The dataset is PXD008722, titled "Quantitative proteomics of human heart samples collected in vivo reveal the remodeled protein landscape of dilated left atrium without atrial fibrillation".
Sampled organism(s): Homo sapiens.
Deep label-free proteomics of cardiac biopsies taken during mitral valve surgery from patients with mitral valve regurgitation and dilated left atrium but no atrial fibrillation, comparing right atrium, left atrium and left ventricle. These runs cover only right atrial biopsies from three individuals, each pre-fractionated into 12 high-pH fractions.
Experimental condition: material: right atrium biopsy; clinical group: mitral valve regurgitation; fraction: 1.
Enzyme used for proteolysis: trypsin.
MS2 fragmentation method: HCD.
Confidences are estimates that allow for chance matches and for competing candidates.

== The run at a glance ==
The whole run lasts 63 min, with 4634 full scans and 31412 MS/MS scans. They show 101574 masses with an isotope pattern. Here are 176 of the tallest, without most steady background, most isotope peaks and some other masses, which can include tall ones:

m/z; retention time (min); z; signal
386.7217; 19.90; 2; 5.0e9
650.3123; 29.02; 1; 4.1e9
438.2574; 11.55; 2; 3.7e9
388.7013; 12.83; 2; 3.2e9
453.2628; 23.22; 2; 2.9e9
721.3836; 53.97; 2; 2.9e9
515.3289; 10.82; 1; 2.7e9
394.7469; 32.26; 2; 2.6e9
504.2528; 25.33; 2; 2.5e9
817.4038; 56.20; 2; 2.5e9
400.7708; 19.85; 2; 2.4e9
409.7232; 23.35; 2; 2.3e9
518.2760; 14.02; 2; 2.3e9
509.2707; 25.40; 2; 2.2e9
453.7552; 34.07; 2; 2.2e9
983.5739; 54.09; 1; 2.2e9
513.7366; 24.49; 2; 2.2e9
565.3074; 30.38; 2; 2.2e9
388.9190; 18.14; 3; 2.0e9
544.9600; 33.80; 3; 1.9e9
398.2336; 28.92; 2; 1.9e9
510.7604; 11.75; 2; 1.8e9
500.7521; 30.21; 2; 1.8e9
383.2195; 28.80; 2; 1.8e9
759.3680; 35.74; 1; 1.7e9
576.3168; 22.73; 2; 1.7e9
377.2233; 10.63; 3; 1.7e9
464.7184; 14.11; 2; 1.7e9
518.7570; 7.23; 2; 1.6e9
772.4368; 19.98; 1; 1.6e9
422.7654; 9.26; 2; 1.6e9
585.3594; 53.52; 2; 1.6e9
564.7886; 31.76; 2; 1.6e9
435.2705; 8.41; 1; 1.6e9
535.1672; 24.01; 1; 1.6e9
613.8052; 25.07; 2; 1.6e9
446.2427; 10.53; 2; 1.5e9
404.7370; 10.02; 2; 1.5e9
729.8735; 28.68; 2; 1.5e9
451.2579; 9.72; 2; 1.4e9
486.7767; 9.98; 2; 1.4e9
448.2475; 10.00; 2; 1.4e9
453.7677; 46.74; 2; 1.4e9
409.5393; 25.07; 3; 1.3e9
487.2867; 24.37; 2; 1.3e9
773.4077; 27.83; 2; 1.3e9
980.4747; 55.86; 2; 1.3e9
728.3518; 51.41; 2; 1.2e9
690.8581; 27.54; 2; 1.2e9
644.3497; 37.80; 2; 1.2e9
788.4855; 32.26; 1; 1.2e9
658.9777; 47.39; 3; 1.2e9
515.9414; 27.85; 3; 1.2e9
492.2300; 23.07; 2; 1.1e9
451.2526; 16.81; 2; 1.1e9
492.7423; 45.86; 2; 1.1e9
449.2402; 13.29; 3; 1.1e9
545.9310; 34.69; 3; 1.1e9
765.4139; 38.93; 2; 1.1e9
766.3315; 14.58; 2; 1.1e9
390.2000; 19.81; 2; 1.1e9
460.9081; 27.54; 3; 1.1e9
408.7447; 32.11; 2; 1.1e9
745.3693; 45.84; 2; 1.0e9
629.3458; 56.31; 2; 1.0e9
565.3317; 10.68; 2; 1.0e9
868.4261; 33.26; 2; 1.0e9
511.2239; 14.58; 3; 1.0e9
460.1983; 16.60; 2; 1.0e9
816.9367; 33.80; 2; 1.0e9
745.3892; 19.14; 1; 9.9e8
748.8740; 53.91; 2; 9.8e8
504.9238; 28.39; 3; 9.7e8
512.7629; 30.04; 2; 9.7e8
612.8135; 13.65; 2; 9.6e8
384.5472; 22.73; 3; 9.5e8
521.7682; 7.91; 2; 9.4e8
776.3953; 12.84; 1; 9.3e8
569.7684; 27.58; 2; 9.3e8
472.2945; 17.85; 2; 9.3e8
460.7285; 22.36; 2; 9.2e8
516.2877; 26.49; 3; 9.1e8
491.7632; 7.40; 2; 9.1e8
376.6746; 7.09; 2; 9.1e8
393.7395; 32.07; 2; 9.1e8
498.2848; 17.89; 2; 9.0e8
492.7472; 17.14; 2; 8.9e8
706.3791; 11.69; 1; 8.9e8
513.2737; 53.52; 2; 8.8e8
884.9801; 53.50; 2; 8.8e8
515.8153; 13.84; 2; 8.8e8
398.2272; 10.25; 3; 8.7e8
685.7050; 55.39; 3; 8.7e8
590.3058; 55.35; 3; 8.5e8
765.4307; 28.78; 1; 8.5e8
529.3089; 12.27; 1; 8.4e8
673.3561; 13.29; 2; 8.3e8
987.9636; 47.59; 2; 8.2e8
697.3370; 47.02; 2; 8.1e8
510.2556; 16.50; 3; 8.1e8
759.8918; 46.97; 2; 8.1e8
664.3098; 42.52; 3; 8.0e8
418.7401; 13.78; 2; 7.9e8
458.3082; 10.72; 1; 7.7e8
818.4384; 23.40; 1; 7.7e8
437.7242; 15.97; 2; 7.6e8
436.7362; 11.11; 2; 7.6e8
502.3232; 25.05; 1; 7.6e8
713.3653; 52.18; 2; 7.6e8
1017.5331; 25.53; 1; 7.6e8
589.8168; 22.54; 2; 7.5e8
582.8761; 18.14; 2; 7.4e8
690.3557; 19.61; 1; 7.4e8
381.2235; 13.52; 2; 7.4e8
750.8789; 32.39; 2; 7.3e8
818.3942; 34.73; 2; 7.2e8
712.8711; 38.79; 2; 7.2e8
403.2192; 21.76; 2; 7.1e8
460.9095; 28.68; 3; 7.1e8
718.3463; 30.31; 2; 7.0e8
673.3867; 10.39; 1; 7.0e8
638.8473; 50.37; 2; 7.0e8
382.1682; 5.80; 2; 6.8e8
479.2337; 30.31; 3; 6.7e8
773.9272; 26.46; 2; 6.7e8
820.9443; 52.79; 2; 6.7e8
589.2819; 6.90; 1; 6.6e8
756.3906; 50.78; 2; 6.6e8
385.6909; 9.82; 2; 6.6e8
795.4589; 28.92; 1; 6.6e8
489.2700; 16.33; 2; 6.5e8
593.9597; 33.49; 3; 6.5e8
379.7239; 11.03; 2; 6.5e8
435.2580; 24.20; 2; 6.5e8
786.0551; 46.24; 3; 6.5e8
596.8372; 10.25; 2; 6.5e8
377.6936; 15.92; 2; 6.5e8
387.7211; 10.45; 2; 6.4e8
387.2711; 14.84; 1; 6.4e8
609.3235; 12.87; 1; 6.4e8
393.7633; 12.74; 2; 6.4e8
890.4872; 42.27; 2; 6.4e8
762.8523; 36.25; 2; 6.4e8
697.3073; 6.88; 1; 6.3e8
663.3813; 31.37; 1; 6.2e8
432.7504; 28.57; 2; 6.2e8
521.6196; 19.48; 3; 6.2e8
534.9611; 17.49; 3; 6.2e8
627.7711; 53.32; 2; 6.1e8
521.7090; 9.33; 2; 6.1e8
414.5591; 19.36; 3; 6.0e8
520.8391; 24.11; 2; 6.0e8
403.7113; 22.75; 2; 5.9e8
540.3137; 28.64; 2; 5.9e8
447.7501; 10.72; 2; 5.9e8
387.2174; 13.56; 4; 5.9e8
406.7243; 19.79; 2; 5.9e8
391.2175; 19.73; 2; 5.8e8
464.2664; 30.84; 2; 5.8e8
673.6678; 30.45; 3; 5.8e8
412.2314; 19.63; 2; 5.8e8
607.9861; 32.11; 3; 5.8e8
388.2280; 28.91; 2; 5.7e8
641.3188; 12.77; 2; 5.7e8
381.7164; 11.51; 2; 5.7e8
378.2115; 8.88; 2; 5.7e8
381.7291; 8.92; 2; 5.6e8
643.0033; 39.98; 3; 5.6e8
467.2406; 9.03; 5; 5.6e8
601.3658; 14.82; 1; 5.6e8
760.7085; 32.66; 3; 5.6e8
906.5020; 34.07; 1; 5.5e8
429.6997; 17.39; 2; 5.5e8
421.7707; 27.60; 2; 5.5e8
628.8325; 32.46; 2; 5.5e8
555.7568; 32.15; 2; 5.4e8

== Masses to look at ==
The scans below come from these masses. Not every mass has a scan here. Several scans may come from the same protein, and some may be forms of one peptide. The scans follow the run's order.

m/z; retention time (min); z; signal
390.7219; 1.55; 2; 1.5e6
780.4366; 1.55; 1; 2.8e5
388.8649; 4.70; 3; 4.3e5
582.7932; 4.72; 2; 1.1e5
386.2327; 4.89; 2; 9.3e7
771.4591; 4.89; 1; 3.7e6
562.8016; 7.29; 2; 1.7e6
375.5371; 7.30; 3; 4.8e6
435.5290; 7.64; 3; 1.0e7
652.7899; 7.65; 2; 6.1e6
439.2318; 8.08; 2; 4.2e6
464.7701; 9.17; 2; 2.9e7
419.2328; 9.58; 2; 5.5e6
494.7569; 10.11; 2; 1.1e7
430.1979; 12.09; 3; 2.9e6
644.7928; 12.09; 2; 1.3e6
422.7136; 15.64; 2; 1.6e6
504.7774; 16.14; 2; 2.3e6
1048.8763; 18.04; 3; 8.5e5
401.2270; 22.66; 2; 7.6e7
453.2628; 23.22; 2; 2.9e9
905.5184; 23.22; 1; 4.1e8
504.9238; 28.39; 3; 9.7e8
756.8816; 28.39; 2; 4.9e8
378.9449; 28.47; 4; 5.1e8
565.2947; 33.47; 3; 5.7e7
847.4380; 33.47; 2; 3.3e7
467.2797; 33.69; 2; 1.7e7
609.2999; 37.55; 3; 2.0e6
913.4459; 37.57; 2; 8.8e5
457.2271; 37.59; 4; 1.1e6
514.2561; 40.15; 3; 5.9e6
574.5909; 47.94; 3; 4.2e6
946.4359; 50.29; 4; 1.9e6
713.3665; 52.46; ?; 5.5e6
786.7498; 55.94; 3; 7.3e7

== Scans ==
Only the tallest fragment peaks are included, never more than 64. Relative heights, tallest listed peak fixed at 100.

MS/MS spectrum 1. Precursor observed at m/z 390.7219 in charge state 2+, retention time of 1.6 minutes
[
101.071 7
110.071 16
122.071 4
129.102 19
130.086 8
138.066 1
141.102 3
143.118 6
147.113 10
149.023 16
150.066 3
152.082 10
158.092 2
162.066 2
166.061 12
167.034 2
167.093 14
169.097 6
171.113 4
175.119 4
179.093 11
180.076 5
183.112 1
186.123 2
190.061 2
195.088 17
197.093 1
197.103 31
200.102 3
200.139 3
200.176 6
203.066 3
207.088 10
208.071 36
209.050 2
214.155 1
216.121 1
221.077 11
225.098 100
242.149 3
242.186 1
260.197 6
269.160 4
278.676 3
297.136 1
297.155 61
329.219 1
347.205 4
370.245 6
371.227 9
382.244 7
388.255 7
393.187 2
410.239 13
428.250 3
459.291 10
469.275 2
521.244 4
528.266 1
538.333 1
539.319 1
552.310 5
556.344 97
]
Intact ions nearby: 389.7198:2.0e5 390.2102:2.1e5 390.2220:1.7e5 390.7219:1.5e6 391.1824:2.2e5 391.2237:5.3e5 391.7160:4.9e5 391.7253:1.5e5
What each peak is:
| m/z | ion |
|---|---|
| 147.113 | y1 +K |
| 260.197 | y2 +L |
| 388.255 | y3 +Q |
| 459.291 | y4 +A |
| 556.344 | y5 +P |
| 278.676 | y5^2 |
| 347.205 | y6^2 +H |
| 225.098 | b2 +SH |
| 393.187 | b4 +PA |
| 521.244 | b5 +Q |
| 129.102 | y1-18 |
| 130.086 | y1-17 |
| 242.186 | y2-18 |
| 370.245 | y3-18 |
| 371.227 | y3-17 |
| 539.319 | y5-17 |
| 207.088 | b2-18 |
| 197.103 | a2 |
| 141.102 | internal PA-28 |
| 169.097 | internal PA |
| 200.102 | internal AQ |
| 214.155 | internal QL-28 |
| 242.149 | internal QL |
| 297.155 | internal PAQ |
| 410.239 | internal PAQL |
| 101.071 | Imm-Q |
| 110.071 | Imm-H |
Top candidate: SHPAQLK (prob. 0.99)
Source protein: E3 ubiquitin-protein ligase MYCBP2 (MYCBP2, O75592)

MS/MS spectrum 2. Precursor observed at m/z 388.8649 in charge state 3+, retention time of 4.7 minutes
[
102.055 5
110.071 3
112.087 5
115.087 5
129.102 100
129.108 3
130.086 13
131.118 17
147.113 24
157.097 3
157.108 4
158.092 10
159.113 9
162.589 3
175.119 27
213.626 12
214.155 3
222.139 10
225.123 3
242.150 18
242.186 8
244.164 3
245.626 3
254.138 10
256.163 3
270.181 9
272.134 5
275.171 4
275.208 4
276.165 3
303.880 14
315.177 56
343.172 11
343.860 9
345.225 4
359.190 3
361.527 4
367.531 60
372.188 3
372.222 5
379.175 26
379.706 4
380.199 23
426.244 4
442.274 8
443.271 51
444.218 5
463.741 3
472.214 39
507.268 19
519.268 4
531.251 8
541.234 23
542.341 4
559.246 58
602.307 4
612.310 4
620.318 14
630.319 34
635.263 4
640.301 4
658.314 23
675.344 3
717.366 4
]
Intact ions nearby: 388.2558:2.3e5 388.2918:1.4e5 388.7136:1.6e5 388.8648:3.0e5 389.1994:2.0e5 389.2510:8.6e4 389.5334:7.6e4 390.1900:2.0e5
What each peak is:
| m/z | ion |
|---|---|
| 175.119 | y1 +R |
| 379.175 | y3 +GM(ox) |
| 507.268 | y4 +K |
| 254.138 | y4^2 |
| 272.134 | b2 +RN(deam) |
| 343.172 | b3 +A |
| 472.214 | b4 +E |
| 559.246 | b5 +S |
| 658.314 | b6 +V |
| 157.108 | y1-18 |
| 158.092 | y1-17 |
| 443.271 | y4-64 |
| 222.139 | y4-64^2 |
| 245.626 | y4-17^2 |
| 542.341 | y5-64 |
| 541.234 | b5-18 |
| 640.301 | b6-18 |
| 315.177 | a3 |
| 444.218 | a4 |
| 531.251 | a5 |
| 630.319 | a6 |
| 367.531 | precursor-64^3 |
| 372.222 | internal SVKG |
| 102.055 | Imm-E |
| 112.087 | Imm-R-17 |
Top candidate: RN(deam)AESVKGM(ox)R (prob. 0.90)
Source protein: Myosin-6 (MYH6, P13533) (or a close relative)

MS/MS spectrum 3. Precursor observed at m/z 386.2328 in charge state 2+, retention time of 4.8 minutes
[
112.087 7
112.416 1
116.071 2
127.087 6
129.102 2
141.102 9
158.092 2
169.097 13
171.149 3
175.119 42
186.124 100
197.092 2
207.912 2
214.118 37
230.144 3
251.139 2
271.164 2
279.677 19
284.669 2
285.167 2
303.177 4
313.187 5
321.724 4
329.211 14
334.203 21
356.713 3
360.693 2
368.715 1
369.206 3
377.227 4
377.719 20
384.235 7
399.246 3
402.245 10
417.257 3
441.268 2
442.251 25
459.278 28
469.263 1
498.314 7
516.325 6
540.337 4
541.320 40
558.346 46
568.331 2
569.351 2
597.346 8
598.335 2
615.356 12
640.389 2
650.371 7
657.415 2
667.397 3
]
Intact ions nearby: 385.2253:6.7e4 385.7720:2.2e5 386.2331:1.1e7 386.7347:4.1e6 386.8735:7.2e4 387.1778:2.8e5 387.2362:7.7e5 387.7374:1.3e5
What each peak is:
| m/z | ion |
|---|---|
| 175.119 | y1 +R |
| 459.278 | y4 +GAR |
| 230.144 | y4^2 |
| 558.346 | y5 +V |
| 279.677 | y5^2 |
| 657.415 | y6 +V |
| 329.211 | y6^2 |
| 214.118 | b2 +NV |
| 313.187 | b3 +V |
| 597.346 | b6 +GAR |
| 158.092 | y1-17 |
| 441.268 | y4-18 |
| 442.251 | y4-17 |
| 541.320 | y5-17 |
| 271.164 | y5-17^2 |
| 640.389 | y6-17 |
| 197.092 | b2-17 |
| 186.124 | a2 |
| 569.351 | a6 |
| 377.227 | precursor-18^2 |
| 377.719 | precursor-17^2 |
| 285.167 | internal GAR |
| 384.235 | internal VGAR |
| 112.087 | Imm-R-17 |
Top candidate: NVVGARR (prob. 0.90)
Source protein: 14-3-3 protein beta/alpha (YWHAB, P31946) (or a close relative)

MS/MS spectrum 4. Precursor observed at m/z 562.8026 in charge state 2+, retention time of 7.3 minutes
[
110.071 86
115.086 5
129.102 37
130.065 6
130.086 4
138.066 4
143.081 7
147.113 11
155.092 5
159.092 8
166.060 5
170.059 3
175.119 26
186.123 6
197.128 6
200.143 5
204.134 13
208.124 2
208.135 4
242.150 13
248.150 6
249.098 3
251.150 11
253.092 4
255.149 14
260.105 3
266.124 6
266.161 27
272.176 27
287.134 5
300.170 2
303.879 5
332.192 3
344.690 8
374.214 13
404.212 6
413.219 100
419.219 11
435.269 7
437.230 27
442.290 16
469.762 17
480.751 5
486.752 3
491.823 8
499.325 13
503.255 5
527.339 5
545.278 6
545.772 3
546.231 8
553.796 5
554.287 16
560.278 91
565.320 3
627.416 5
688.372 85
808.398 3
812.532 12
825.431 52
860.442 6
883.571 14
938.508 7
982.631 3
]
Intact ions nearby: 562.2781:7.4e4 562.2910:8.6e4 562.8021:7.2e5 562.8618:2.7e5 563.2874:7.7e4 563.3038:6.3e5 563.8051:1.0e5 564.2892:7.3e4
What each peak is:
| m/z | ion |
|---|---|
| 175.119 | y1 +R |
| 374.214 | y3 +AQ |
| 503.255 | y4 +E |
| 560.278 | y5 +G |
| 688.372 | y6 +K |
| 344.690 | y6^2 |
| 825.431 | y7 +H |
| 413.219 | y7^2 |
| 938.508 | y8 +L |
| 469.762 | y8^2 |
| 300.170 | b2 +WL |
| 437.230 | b3 +H |
| 565.320 | b4 +K |
| 808.398 | y7-17 |
| 404.212 | y7-18^2 |
| 419.219 | b3-18 |
| 272.176 | a2 |
| 553.796 | precursor-18^2 |
| 554.287 | precursor-17^2 |
| 186.123 | internal KG |
| 251.150 | internal LH |
| 266.161 | internal HK |
| 110.071 | Imm-H |
| 159.092 | Imm-W |
Top candidate: WLHKGEAQR (prob. 0.99)
Source protein: Cytochrome c oxidase subunit 5B, mitochondrial (COX5B, P10606)

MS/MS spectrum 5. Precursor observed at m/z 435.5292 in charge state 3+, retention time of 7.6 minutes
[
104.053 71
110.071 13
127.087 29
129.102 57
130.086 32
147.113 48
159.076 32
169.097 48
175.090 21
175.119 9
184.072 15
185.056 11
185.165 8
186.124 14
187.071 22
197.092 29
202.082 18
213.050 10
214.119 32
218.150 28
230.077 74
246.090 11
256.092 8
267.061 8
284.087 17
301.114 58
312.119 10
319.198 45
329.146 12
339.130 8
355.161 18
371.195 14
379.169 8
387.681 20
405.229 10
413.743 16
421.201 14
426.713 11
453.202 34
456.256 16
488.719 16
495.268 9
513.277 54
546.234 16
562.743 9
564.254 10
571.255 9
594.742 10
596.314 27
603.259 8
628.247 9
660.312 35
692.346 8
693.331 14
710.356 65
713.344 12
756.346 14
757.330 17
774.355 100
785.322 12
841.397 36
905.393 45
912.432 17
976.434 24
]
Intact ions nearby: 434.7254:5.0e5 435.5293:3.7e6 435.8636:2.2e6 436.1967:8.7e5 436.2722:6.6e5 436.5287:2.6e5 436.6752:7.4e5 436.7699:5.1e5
What each peak is:
| m/z | ion |
|---|---|
| 147.113 | y1 +K |
| 218.150 | y2 +A |
| 319.198 | y3 +T |
| 456.256 | y4 +H |
| 513.277 | y5 +G |
| 660.312 | y6 +M(ox) |
| 774.355 | y7 +N |
| 387.681 | y7^2 |
| 905.393 | y8 +M |
| 453.202 | y8^2 |
| 976.434 | y9 +A |
| 488.719 | y9^2 |
| 546.234 | y10^2 +D |
| 603.259 | y11^2 +N |
| 214.119 | b2 +VN |
| 329.146 | b3 +D |
| 129.102 | y1-18 |
| 130.086 | y1-17 |
| 495.268 | y5-18 |
| 596.314 | y6-64 |
| 710.356 | y7-64 |
| 756.346 | y7-18 |
| 757.330 | y7-17 |
| 379.169 | y7-17^2 |
| 841.397 | y8-64 |
| 421.201 | y8-64^2 |
| 912.432 | y9-64 |
| 571.255 | y11-64^2 |
| 594.742 | y11-17^2 |
| 197.092 | b2-17 |
| 312.119 | b3-17 |
| 785.322 | b8-64 |
| 186.124 | a2 |
| 159.076 | internal DA-28 |
| 187.071 | internal DA |
| 202.082 | internal ND-28 |
| 230.077 | internal ND |
| 246.090 | internal MN |
| 301.114 | internal NDA |
| 104.053 | Imm-M |
| 110.071 | Imm-H |
Top candidate: VNDAMNM(ox)GHTAK (prob. 0.99)
Source protein: Ubiquinone biosynthesis protein COQ9, mitochondrial (COQ9, O75208)

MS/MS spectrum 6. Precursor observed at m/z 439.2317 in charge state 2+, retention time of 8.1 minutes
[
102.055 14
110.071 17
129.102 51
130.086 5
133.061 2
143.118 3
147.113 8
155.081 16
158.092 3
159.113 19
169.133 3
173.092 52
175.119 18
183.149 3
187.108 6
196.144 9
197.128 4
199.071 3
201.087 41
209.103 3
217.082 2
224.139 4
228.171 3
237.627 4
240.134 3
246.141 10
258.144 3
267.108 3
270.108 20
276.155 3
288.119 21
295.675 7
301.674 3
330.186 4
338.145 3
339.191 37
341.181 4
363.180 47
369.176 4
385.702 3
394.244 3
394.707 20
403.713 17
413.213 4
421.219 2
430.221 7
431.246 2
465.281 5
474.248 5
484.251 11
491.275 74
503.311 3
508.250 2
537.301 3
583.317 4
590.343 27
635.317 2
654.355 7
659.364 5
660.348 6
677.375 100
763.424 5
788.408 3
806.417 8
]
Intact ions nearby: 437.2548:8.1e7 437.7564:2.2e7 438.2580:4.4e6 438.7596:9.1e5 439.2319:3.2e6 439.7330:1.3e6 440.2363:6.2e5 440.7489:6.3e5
What each peak is:
| m/z | ion |
|---|---|
| 175.119 | y1 +R |
| 363.180 | y3 +GM |
| 491.275 | y4 +K |
| 246.141 | y4^2 |
| 590.343 | y5 +V |
| 295.675 | y5^2 |
| 677.375 | y6 +S |
| 339.191 | y6^2 |
| 806.417 | y7 +E |
| 403.713 | y7^2 |
| 201.087 | b2 +AE |
| 288.119 | b3 +S |
| 258.144 | b5^2 +VK |
| 158.092 | y1-17 |
| 474.248 | y4-17 |
| 237.627 | y4-17^2 |
| 659.364 | y6-18 |
| 660.348 | y6-17 |
| 330.186 | y6-18^2 |
| 788.408 | y7-18 |
| 394.707 | y7-18^2 |
| 270.108 | b3-18 |
| 369.176 | b4-18 |
| 173.092 | a2 |
| 430.221 | precursor-18^2 |
| 159.113 | internal SV-28 |
| 187.108 | internal SV |
| 199.071 | internal ES-18 |
| 217.082 | internal ES |
| 228.171 | internal VK |
| 102.055 | Imm-E |
Top candidate: AESVKGMR (prob. 0.99)
Source protein: Myosin-6 (MYH6, P13533) (or a close relative)

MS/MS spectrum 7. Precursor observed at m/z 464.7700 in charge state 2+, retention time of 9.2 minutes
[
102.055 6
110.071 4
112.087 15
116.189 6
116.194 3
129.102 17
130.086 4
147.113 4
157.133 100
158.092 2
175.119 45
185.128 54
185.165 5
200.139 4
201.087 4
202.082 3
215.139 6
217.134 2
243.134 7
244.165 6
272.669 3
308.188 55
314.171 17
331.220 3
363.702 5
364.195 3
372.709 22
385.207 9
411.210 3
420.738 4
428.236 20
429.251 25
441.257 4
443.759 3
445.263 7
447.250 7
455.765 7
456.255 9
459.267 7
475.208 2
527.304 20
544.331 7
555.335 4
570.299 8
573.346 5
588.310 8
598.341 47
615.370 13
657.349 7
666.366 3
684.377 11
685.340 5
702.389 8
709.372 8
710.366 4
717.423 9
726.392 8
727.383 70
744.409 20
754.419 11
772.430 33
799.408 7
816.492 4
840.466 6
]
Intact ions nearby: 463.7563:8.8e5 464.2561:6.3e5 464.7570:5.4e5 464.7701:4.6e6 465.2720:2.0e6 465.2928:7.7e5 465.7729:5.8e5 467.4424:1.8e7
What each peak is:
| m/z | ion |
|---|---|
| 175.119 | y1 +R |
| 331.220 | y2 +R |
| 445.263 | y3 +N |
| 544.331 | y4 +V |
| 272.669 | y4^2 |
| 615.370 | y5 +A |
| 308.188 | y5^2 |
| 744.409 | y6 +E |
| 372.709 | y6^2 |
| 429.251 | y7^2 +L |
| 185.128 | b2 +AL |
| 314.171 | b3 +E |
| 385.207 | b4 +A |
| 754.419 | b7 +VNR |
| 158.092 | y1-17 |
| 428.236 | y3-17 |
| 527.304 | y4-17 |
| 598.341 | y5-17 |
| 727.383 | y6-17 |
| 363.702 | y6-18^2 |
| 364.195 | y6-17^2 |
| 840.466 | y7-17 |
| 420.738 | y7-17^2 |
| 157.133 | a2 |
| 455.765 | precursor-18^2 |
| 456.255 | precursor-17^2 |
| 201.087 | internal EA |
| 215.139 | internal LE-28 |
| 243.134 | internal LE |
| 441.257 | internal AVNR |
| 102.055 | Imm-E |
| 112.087 | Imm-R-17 |
Top candidate: ALEAVNRR (prob. 0.99)
Source protein: Cytosolic 5'-nucleotidase 1A (NT5C1A, Q9BXI3)

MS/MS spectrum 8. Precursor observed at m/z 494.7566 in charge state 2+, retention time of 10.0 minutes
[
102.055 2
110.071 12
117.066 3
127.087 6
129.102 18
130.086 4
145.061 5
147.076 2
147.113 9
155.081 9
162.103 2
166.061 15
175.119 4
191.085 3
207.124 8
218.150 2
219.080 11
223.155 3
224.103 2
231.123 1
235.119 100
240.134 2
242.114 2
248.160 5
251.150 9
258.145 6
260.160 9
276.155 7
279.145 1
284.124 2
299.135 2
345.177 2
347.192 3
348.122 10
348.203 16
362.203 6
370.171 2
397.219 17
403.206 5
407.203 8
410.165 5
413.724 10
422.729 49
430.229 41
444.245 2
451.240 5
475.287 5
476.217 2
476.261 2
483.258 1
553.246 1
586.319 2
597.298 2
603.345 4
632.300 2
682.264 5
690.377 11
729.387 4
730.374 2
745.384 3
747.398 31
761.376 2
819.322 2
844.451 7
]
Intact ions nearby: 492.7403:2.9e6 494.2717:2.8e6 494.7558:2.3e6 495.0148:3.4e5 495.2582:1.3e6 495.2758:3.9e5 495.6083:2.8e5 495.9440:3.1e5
What each peak is:
| m/z | ion |
|---|---|
| 147.113 | y1 +K |
| 248.160 | y2 +T |
| 362.203 | y3 +N |
| 475.287 | y4 +L |
| 603.345 | y5 +Q |
| 690.377 | y6 +S |
| 747.398 | y7 +G |
| 844.451 | y8 +P |
| 422.729 | y8^2 |
| 451.240 | y9^2 +G |
| 145.061 | b2 +SG |
| 242.114 | b3 +P |
| 299.135 | b4 +G |
| 129.102 | y1-18 |
| 130.086 | y1-17 |
| 345.177 | y3-17 |
| 586.319 | y5-17 |
| 729.387 | y7-18 |
| 730.374 | y7-17 |
| 413.724 | y8-18^2 |
| 224.103 | b3-18 |
| 117.066 | a2 |
| 370.171 | internal PGSQ |
| 483.258 | internal PGSQL |
| 597.298 | internal PGSQLN |
Top candidate: SGPGSQLNTK (prob. 0.99)
Source protein: Intersectin-1 (ITSN1, Q15811)

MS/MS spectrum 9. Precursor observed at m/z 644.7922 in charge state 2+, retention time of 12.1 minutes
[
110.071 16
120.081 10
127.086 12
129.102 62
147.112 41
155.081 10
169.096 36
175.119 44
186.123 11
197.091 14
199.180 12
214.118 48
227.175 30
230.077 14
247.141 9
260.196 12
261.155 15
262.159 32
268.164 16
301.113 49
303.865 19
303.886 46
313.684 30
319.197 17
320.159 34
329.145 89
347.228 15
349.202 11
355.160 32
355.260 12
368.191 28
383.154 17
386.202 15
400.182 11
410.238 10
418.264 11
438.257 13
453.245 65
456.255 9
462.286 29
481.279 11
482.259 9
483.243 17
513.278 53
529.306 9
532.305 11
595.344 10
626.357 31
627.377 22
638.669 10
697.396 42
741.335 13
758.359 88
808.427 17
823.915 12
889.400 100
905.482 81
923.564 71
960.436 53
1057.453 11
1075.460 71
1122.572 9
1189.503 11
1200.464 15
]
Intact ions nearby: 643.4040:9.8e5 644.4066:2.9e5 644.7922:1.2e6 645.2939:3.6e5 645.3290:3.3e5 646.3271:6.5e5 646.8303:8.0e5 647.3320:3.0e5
Against scan 5, this peptide measures about 16.00 Da lighter. Shared peaks include that scan's b2, b3, y1, y3, y4 and y5. Shifted by that mass: scan 5's y7 to 758.359, y8 to 889.400, y9 to 960.436.
What each peak is:
| m/z | ion |
|---|---|
| 147.112 | y1 +K |
| 319.197 | y3 +TA |
| 456.255 | y4 +H |
| 513.278 | y5 +G |
| 758.359 | y7 +NM |
| 889.400 | y8 +M |
| 960.436 | y9 +A |
| 1075.460 | y10 +D |
| 1189.503 | y11 +N |
| 214.118 | b2 +VN |
| 329.145 | b3 +D |
| 400.182 | b4 +A |
| 129.102 | y1-18 |
| 741.335 | y7-17 |
| 1057.453 | y10-18 |
| 197.091 | b2-17 |
| 383.154 | b4-17 |
| 186.123 | a2 |
| 301.113 | internal NDA |
| 110.071 | Imm-H |
Top candidate: VNDAMNMGHTAK (prob. 0.99)
Source protein: Ubiquinone biosynthesis protein COQ9, mitochondrial (COQ9, O75208)

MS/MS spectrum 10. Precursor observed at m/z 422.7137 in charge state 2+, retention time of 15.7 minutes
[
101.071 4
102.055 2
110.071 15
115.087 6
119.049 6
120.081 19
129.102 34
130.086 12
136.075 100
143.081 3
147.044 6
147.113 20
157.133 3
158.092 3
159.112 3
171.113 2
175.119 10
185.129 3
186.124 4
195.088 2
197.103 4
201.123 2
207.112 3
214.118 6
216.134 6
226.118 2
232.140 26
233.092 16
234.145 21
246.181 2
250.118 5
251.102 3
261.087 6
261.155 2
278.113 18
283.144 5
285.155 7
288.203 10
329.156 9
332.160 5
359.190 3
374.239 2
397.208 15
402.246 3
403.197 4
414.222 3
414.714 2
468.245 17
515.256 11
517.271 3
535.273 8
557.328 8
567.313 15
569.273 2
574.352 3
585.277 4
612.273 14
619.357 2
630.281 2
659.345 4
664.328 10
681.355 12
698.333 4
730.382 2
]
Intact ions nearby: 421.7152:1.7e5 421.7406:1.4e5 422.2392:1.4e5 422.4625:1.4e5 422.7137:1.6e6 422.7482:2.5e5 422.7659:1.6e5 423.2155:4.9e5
What each peak is:
| m/z | ion |
|---|---|
| 147.113 | y1 +K |
| 234.145 | y2 +S |
| 397.208 | y3 +Y |
| 468.245 | y4 +A |
| 567.313 | y5 +V |
| 681.355 | y6 +N |
| 278.113 | b2 +YN |
| 129.102 | y1-18 |
| 130.086 | y1-17 |
| 216.134 | y2-18 |
| 664.328 | y6-17 |
| 261.087 | b2-17 |
| 250.118 | a2 |
| 171.113 | internal VA |
| 186.124 | internal NV-28 |
| 214.118 | internal NV |
| 233.092 | internal YS-18 |
| 251.102 | internal YS |
| 285.155 | internal NVA |
| 136.075 | Imm-Y |
Top candidate: YNVAYSK (prob. 0.99)
Source protein: Poly(ADP-ribose) glycohydrolase (PARG, Q86W56)

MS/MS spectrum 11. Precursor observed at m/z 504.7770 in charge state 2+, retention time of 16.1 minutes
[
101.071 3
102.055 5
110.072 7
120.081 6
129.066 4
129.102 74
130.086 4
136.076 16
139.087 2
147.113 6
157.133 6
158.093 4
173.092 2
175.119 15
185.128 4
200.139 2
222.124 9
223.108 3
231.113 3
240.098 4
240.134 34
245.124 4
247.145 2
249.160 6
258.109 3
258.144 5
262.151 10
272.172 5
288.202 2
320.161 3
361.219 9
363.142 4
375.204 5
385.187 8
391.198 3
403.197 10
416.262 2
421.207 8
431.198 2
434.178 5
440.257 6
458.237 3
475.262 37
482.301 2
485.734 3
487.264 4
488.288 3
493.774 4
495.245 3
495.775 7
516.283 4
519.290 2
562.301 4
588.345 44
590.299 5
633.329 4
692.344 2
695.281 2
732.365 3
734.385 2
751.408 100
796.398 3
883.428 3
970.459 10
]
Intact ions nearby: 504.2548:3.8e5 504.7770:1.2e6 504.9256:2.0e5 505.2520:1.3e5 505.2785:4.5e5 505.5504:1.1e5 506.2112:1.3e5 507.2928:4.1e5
What each peak is:
| m/z | ion |
|---|---|
| 175.119 | y1 +R |
| 262.151 | y2 +S |
| 361.219 | y3 +V |
| 475.262 | y4 +N |
| 588.345 | y5 +L |
| 751.408 | y6 +Y |
| 440.257 | y7^2 +K |
| 258.144 | b2 +EK |
| 421.207 | b3 +Y |
| 158.093 | y1-17 |
| 245.124 | y2-17 |
| 458.237 | y4-17 |
| 734.385 | y6-17 |
| 240.134 | b2-18 |
| 403.197 | b3-18 |
| 516.283 | b4-18 |
| 102.055 | a1 |
| 495.775 | precursor-18^2 |
| 391.198 | internal YLN |
| 519.290 | internal KYLN |
| 136.076 | Imm-Y |
Top candidate: EKYLNVSR (prob. 0.99)
Source protein: Eukaryotic translation elongation factor 1 epsilon-1 (EEF1E1, O43324)

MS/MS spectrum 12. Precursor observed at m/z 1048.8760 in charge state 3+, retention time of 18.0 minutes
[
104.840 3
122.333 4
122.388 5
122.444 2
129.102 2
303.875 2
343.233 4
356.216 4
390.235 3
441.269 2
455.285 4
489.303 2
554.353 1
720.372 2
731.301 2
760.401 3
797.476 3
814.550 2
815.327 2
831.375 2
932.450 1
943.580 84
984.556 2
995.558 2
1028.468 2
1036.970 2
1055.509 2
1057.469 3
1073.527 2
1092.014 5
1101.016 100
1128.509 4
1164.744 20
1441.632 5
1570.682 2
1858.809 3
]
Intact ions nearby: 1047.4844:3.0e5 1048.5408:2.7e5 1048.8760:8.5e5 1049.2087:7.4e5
What each peak is: nothing assigned
Top candidate: no reliable match

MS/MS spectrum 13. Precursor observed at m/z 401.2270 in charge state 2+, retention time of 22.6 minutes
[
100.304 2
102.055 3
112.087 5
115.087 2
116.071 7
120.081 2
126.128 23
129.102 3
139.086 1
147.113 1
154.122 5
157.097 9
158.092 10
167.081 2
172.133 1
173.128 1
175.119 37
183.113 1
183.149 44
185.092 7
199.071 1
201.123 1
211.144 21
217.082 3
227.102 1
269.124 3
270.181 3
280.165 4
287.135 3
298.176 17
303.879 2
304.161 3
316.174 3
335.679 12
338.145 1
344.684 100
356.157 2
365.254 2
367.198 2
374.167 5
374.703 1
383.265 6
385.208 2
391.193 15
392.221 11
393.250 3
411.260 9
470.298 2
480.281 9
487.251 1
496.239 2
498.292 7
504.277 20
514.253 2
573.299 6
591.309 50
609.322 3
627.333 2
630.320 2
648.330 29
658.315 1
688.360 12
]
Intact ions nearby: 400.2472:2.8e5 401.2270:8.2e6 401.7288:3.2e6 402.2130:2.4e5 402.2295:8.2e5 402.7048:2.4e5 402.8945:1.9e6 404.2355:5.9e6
What each peak is:
| m/z | ion |
|---|---|
| 175.119 | y1 +R |
| 504.277 | y4 +SEL |
| 591.309 | y5 +S |
| 688.360 | y6 +P |
| 344.684 | y6^2 |
| 211.144 | b2 +IP |
| 298.176 | b3 +S |
| 385.208 | b4 +S |
| 514.253 | b5 +E |
| 627.333 | b6 +L |
| 158.092 | y1-17 |
| 487.251 | y4-17 |
| 573.299 | y5-18 |
| 335.679 | y6-18^2 |
| 280.165 | b3-18 |
| 367.198 | b4-18 |
| 496.239 | b5-18 |
| 609.322 | b6-18 |
| 183.149 | a2 |
| 270.181 | a3 |
| 392.221 | precursor-18^2 |
| 157.097 | internal PS-28 |
| 167.081 | internal PS-18 |
| 185.092 | internal PS |
| 199.071 | internal SE-18 |
| 217.082 | internal SE |
| 102.055 | Imm-E |
| 112.087 | Imm-R-17 |
Top candidate: IPSSELR (prob. 0.95)
Source protein: Cilia- and flagella-associated protein 69 (CFAP69, A5D8W1)

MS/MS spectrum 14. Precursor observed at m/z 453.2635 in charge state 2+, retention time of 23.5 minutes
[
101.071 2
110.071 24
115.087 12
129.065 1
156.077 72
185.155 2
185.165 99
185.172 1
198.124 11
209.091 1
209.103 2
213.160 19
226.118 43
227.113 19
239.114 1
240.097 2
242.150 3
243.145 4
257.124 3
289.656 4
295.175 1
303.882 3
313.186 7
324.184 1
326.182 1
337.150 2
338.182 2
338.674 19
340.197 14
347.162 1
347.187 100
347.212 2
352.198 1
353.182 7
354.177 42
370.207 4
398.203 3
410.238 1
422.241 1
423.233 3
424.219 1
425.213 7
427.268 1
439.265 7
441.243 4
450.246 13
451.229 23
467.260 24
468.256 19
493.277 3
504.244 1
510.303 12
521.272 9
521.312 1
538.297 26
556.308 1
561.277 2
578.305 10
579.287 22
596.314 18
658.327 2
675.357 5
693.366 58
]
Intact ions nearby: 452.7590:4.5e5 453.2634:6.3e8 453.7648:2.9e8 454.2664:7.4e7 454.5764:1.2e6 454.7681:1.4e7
What each peak is:
| m/z | ion |
|---|---|
| 156.077 | y1 +H |
| 227.113 | y2 +A |
| 340.197 | y3 +L |
| 468.256 | y4 +Q |
| 596.314 | y5 +Q |
| 693.366 | y6 +P |
| 347.187 | y6^2 |
| 213.160 | b2 +LV |
| 209.103 | y2-18 |
| 450.246 | y4-18 |
| 451.229 | y4-17 |
| 226.118 | y4-17^2 |
| 579.287 | y5-17 |
| 338.674 | y6-17^2 |
| 185.165 | a2 |
| 242.150 | internal QL |
| 257.124 | internal QQ |
| 313.186 | internal QLA |
| 354.177 | internal PQQ |
| 370.207 | internal QQL |
| 441.243 | internal QQLA |
| 467.260 | internal PQQL |
| 538.297 | internal PQQLA |
| 101.071 | Imm-Q |
| 110.071 | Imm-H |
Top candidate: LVPQQLAH (prob. 0.99)
Source protein: Cytochrome c oxidase subunit 5B, mitochondrial (COX5B, P10606)

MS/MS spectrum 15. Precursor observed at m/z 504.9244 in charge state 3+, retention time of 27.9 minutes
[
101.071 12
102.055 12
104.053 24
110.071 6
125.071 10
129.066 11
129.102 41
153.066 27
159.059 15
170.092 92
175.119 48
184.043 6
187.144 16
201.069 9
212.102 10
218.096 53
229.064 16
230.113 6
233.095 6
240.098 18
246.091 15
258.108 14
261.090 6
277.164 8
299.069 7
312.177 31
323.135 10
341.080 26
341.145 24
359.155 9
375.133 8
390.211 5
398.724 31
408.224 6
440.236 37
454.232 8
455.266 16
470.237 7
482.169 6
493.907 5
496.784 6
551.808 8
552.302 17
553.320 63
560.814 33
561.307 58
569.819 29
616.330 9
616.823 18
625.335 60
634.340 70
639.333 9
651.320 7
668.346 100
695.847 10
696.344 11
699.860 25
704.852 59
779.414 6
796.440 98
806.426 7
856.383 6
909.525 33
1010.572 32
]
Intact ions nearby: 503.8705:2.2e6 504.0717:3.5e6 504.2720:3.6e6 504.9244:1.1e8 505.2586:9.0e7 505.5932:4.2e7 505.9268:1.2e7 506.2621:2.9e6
What each peak is:
| m/z | ion |
|---|---|
| 175.119 | y1 +R |
| 312.177 | y2 +H |
| 440.236 | y3 +Q |
| 553.320 | y4 +L |
| 277.164 | y4^2 |
| 668.346 | y5 +D |
| 796.440 | y6 +K |
| 398.724 | y6^2 |
| 909.525 | y7 +I |
| 455.266 | y7^2 |
| 1010.572 | y8 +T |
| 569.819 | y9^2 +Q |
| 634.340 | y10^2 +E |
| 699.860 | y11^2 +M |
| 246.091 | b2 +NM |
| 375.133 | b3 +E |
| 651.320 | y5-17 |
| 779.414 | y6-17 |
| 390.211 | y6-17^2 |
| 496.784 | y8-18^2 |
| 560.814 | y9-18^2 |
| 561.307 | y9-17^2 |
| 625.335 | y10-18^2 |
| 229.064 | b2-17 |
| 218.096 | a2 |
| 212.102 | internal QT-18 |
| 230.113 | internal QT |
| 233.095 | internal ME-28 |
| 240.098 | internal EQ-18 |
| 258.108 | internal EQ |
| 261.090 | internal ME |
| 341.145 | internal EQT-18 |
| 359.155 | internal EQT |
| 101.071 | Imm-Q |
| 102.055 | Imm-E |
| 104.053 | Imm-M |
| 110.071 | Imm-H |
Top candidate: NMEQTIKDLQHR (prob. 0.99)
Source protein: Myosin-6 (MYH6, P13533) (or a close relative)

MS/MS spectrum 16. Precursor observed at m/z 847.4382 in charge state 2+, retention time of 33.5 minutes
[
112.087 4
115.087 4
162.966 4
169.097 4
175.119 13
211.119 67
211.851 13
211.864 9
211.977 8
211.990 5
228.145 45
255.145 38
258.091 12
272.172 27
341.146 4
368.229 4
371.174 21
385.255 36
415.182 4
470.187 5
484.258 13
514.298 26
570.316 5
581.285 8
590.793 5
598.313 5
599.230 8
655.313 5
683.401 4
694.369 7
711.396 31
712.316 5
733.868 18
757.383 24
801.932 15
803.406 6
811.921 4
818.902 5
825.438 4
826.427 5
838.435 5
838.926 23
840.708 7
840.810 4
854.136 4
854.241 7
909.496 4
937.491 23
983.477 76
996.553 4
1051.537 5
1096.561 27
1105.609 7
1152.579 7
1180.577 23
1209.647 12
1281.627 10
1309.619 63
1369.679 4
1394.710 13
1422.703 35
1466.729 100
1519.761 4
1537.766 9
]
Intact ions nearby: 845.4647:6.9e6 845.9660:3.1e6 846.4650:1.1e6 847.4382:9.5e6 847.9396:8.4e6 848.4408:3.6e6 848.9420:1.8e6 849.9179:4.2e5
What each peak is:
| m/z | ion |
|---|---|
| 175.119 | y1 +R |
| 272.172 | y2 +P |
| 385.255 | y3 +I |
| 514.298 | y4 +E |
| 757.383 | y6 +NE |
| 983.477 | y8 +PE |
| 1096.561 | y9 +I |
| 1209.647 | y10 +I |
| 1369.679 | y11 +C(cam) |
| 1466.729 | y12 +P |
| 733.868 | y12^2 |
| 811.921 | y13^2 +R |
| 228.145 | b2 +AR |
| 598.313 | b5 +PC(cam)I |
| 711.396 | b6 +I |
| 937.491 | b8 +PE |
| 1051.537 | b9 +N |
| 1180.577 | b10 +E |
| 590.793 | b10^2 |
| 1309.619 | b11 +E |
| 655.313 | b11^2 |
| 1422.703 | b12 +I |
| 1519.761 | b13 +P |
| 255.145 | y2-17 |
| 368.229 | y3-17 |
| 803.406 | y13-17^2 |
| 211.119 | b2-17 |
| 581.285 | b5-17 |
| 694.369 | b6-17 |
| 570.316 | a5 |
| 683.401 | a6 |
| 909.496 | a8 |
| 1152.579 | a10 |
| 1281.627 | a11 |
| 1394.710 | a12 |
| 838.435 | precursor-18^2 |
| 838.926 | precursor-17^2 |
| 258.091 | internal PC(cam) |
| 341.146 | internal PEN |
| 371.174 | internal PC(cam)I |
| 470.187 | internal PENE |
| 484.258 | internal PC(cam)II |
| 599.230 | internal PENEE |
| 712.316 | internal PENEEI |
| 112.087 | Imm-R-17 |
Top candidate: ARPC(cam)IIPENEEIPR (prob. 0.99)
Source protein: LIM and senescent cell antigen-like-containing domain protein 3 (LIMS3, P0CW19)

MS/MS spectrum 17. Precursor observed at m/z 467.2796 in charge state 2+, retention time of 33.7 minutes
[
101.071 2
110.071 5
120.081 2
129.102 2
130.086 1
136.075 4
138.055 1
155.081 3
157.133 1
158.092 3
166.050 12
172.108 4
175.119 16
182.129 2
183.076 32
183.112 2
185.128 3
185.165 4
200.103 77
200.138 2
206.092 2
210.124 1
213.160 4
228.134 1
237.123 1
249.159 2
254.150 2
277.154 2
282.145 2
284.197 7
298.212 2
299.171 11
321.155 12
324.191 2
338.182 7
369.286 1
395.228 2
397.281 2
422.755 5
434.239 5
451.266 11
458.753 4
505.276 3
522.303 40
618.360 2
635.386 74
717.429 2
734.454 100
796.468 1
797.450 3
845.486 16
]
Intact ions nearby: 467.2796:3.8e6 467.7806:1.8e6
What each peak is: nothing assigned
Top candidate: no peptide assigned

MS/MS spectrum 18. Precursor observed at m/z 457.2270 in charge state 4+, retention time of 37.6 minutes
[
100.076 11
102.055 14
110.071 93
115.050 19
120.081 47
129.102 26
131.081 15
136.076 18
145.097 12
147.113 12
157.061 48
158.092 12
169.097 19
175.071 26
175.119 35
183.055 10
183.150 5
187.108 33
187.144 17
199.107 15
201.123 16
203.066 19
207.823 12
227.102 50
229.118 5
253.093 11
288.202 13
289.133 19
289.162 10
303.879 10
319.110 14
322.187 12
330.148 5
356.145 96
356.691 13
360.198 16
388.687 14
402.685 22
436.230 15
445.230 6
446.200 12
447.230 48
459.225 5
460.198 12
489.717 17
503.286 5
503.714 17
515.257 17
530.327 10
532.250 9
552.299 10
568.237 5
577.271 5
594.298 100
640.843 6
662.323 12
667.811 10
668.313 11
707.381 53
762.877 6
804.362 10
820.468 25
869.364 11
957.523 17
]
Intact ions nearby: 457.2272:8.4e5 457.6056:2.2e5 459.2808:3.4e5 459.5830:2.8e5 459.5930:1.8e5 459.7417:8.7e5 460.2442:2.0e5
What each peak is:
| m/z | ion |
|---|---|
| 175.119 | y1 +R |
| 289.162 | y2 +N |
| 360.198 | y3 +A |
| 447.230 | y4 +S |
| 594.298 | y5 +F |
| 707.381 | y6 +L |
| 820.468 | y7 +L |
| 957.523 | y8 +H |
| 640.843 | y11^2 +HSV |
| 762.877 | y13^2 +ED |
| 203.066 | b2 +SD |
| 869.364 | b8 |
| 503.714 | b9^2 +H |
| 158.092 | y1-17 |
| 577.271 | y5-17 |
| 175.071 | a2 |
| 169.097 | internal SV-18 |
| 187.108 | internal SV |
| 201.123 | internal VE-28 |
| 229.118 | internal VE |
| 253.093 | internal DH |
| 102.055 | Imm-E |
| 110.071 | Imm-H |
| 120.081 | Imm-F |
Top candidate: SDVEDHSVHLLFSANR (prob. 0.99)
Source protein: Thymidylate kinase (DTYMK, P23919)

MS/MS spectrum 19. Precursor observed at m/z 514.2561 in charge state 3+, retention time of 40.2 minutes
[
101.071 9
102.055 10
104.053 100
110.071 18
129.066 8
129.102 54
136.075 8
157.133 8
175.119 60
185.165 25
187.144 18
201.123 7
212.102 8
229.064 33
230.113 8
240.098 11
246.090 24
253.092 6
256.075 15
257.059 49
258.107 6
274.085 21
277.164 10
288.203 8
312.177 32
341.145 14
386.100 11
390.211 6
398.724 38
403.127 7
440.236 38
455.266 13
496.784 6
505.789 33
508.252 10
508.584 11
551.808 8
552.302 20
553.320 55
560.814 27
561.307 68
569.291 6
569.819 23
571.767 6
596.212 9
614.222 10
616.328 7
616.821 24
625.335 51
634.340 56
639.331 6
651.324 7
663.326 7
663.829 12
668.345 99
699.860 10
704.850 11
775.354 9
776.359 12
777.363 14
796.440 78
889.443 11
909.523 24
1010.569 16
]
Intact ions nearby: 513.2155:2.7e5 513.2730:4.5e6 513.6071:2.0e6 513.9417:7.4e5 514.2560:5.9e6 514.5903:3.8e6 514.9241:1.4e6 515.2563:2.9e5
Compared with scan 15, this peptide measures about 28.00 Da heavier. Shared peaks include scan 15's y6, y6^2, y7, y7^2, y8, y9^2, y10^2 and y11^2. Shifted by that mass: that scan's b2 to 274.085, b3 to 403.127.
What each peak is:
| m/z | ion |
|---|---|
| 175.119 | y1 +R |
| 312.177 | y2 +H |
| 440.236 | y3 +Q |
| 553.320 | y4 +L |
| 277.164 | y4^2 |
| 668.345 | y5 +D |
| 796.440 | y6 +K |
| 398.724 | y6^2 |
| 909.523 | y7 +I |
| 455.266 | y7^2 |
| 1010.569 | y8 +T |
| 505.789 | y8^2 |
| 569.819 | y9^2 +Q |
| 634.340 | y10^2 +E |
| 699.860 | y11^2 +M |
| 274.085 | b2 +(fo)-NM |
| 403.127 | b3 +E |
| 651.324 | y5-17 |
| 390.211 | y6-17^2 |
| 496.784 | y8-18^2 |
| 560.814 | y9-18^2 |
| 561.307 | y9-17^2 |
| 625.335 | y10-18^2 |
| 256.075 | b2-18 |
| 257.059 | b2-17 |
| 386.100 | b3-17 |
| 614.222 | b5-18 |
| 246.090 | a2 |
| 508.252 | precursor-18^3 |
| 508.584 | precursor-17^3 |
| 212.102 | internal QT-18 |
| 230.113 | internal QT |
| 240.098 | internal EQ-18 |
| 258.107 | internal EQ |
| 101.071 | Imm-Q |
| 102.055 | Imm-E |
| 104.053 | Imm-M |
| 110.071 | Imm-H |
Top candidate: (fo)-NMEQTIKDLQHR (prob. 0.80)
Source protein: Myosin-6 (MYH6, P13533) (or a close relative), if the peptide is right

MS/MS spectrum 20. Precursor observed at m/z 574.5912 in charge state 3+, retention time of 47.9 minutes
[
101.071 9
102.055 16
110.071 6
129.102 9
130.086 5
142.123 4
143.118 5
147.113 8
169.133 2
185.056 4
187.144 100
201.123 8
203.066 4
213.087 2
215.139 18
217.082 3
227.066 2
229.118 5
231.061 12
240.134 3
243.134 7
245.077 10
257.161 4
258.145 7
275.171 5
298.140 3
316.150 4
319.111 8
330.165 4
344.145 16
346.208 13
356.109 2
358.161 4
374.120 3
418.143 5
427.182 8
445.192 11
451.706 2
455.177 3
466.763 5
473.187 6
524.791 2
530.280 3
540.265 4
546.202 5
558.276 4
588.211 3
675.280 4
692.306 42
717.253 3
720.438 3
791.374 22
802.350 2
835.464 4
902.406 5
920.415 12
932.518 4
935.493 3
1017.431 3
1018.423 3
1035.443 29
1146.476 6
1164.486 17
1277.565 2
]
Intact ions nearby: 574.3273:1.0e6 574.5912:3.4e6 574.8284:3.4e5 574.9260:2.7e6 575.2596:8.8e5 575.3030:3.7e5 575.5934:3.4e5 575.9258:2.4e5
What each peak is: nothing assigned
Top candidate: no reliable match

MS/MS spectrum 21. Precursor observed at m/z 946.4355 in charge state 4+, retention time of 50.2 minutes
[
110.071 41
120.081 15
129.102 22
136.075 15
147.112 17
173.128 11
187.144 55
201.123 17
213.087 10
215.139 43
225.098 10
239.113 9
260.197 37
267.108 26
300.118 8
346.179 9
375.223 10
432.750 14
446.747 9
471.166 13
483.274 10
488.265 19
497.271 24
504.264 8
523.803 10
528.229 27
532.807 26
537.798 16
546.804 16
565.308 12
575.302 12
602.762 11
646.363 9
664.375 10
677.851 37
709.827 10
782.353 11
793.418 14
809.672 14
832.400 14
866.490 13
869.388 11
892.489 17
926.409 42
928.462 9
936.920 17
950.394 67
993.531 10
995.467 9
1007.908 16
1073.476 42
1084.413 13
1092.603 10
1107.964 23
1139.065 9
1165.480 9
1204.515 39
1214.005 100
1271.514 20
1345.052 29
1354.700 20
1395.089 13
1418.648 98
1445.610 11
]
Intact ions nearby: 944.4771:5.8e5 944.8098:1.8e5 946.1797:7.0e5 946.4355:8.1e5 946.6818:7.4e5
What each peak is:
| m/z | ion |
|---|---|
| 147.112 | y1 +K |
| 260.197 | y2 +I |
| 375.223 | y3 +D |
| 504.264 | y4 +E |
| 575.302 | y5 +A |
| 832.400 | y8 +GAE |
| 995.467 | y9 +Y |
| 950.394 | y16^2 |
| 1007.908 | y17^2 +D |
| 1107.964 | y19^2 +SL |
| 1165.480 | y20^2 +D |
| 1214.005 | y21^2 +P |
| 809.672 | y21^3 |
| 1271.514 | y22^2 +D |
| 1345.052 | y23^2 +F |
| 267.108 | b2 +HE |
| 565.308 | b5 +LGK |
| 664.375 | b6 +V |
| 793.418 | b7 +E |
| 892.489 | b8 +V |
| 446.747 | b8^2 |
| 993.531 | b9 +T |
| 497.271 | b9^2 |
| 1092.603 | b10 +V |
| 546.804 | b10^2 |
| 1354.700 | b12 +FD |
| 677.851 | b12^2 |
| 129.102 | y1-18 |
| 646.363 | b6-18 |
| 488.265 | b9-18^2 |
| 537.798 | b10-18^2 |
| 239.113 | a2 |
| 173.128 | internal VT-28 |
| 201.123 | internal VT |
| 213.087 | internal DP |
| 300.118 | internal PDS |
| 528.229 | internal PDSLD |
| 110.071 | Imm-H |
| 120.081 | Imm-F |
| 136.075 | Imm-Y |
Top candidate: HELGKVEVTVFDPDSLDPDRC(cam)ESC(cam)YGAEAEDIK isolated at M+2 (prob. 0.99)
Source protein: Endoplasmic reticulum-Golgi intermediate compartment protein 3 (ERGIC3, Q9Y282)

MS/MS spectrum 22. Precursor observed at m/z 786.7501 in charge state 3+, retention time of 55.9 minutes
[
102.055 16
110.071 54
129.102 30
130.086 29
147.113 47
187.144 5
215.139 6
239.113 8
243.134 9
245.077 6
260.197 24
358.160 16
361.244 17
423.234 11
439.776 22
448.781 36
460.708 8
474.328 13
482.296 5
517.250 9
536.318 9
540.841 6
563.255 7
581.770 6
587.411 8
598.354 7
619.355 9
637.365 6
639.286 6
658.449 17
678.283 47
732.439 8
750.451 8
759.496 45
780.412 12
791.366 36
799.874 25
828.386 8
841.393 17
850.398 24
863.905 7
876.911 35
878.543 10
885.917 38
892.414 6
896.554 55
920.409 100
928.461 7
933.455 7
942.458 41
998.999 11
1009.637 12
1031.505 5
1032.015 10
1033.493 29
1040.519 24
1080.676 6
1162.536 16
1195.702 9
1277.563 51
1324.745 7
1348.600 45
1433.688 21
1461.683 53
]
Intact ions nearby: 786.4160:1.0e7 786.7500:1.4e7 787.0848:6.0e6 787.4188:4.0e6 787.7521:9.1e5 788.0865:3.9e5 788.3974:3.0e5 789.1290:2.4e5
What each peak is: nothing assigned
Top candidate: unknown

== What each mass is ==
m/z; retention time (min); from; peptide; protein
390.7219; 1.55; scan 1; SHPAQLK; MYCBP2
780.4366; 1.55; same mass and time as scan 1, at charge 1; SHPAQLK; MYCBP2
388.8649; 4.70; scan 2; RN(deam)AESVKGM(ox)R; MYH6 (or a close relative)
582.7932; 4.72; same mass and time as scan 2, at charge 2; RN(deam)AESVKGM(ox)R; MYH6 (or a close relative)
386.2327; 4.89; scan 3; NVVGARR; YWHAB (or a close relative)
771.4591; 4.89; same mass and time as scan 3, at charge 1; NVVGARR; YWHAB (or a close relative)
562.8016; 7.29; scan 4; WLHKGEAQR; COX5B
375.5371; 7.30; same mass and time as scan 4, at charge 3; WLHKGEAQR; COX5B
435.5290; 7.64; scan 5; VNDAMNM(ox)GHTAK; COQ9
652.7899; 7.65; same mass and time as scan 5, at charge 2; VNDAMNM(ox)GHTAK; COQ9
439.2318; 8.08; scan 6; AESVKGMR; MYH6 (or a close relative)
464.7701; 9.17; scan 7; ALEAVNRR; NT5C1A
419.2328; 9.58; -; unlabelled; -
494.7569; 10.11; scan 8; SGPGSQLNTK; ITSN1
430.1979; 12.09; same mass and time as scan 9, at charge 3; VNDAMNMGHTAK; COQ9
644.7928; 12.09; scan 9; VNDAMNMGHTAK; COQ9
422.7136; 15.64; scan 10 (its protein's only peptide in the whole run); YNVAYSK; PARG (rests on one peptide)
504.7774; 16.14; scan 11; EKYLNVSR; EEF1E1
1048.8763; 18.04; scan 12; unlabelled; -
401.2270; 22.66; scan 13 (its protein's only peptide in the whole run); IPSSELR; CFAP69 (rests on one peptide)
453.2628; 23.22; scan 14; LVPQQLAH; COX5B
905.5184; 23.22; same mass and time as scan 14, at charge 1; LVPQQLAH; COX5B
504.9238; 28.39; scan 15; NMEQTIKDLQHR; MYH6 (or a close relative)
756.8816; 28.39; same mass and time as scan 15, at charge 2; NMEQTIKDLQHR; MYH6 (or a close relative)
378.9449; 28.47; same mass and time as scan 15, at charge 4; NMEQTIKDLQHR; MYH6 (or a close relative)
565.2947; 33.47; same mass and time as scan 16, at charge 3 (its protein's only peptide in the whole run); ARPC(cam)IIPENEEIPR; LIMS3 (rests on one peptide)
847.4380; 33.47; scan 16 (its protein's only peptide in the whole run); ARPC(cam)IIPENEEIPR; LIMS3 (rests on one peptide)
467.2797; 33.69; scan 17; unlabelled; -
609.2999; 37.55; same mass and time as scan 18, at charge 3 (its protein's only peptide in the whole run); SDVEDHSVHLLFSANR; DTYMK (rests on one peptide)
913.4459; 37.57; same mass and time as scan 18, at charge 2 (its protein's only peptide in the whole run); SDVEDHSVHLLFSANR; DTYMK (rests on one peptide)
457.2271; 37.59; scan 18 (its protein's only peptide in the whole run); SDVEDHSVHLLFSANR; DTYMK (rests on one peptide)
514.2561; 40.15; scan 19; (fo)-NMEQTIKDLQHR (uncertain); MYH6 (or a close relative), if the peptide is right
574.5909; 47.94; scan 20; unlabelled; -
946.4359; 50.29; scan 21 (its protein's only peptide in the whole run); HELGKVEVTVFDPDSLDPDRC(cam)ESC(cam)YGAEAEDIK isolated at M+2; ERGIC3 (rests on one peptide)
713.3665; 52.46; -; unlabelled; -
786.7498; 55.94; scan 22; unlabelled; -

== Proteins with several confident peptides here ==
- Scans 2, 6 and 15: 3 peptides of Myosin-6 (MYH6, P13533). These scans cover residues 1787-1798 and 1834-1843 of its 1939 residues. Each could also come from a close relative. Scan 19 may belong here too.
- Scans 4 and 14: 2 peptides of Cytochrome c oxidase subunit 5B, mitochondrial (COX5B, P10606). These scans cover residues 104-112 and 122-129 of its 129 residues.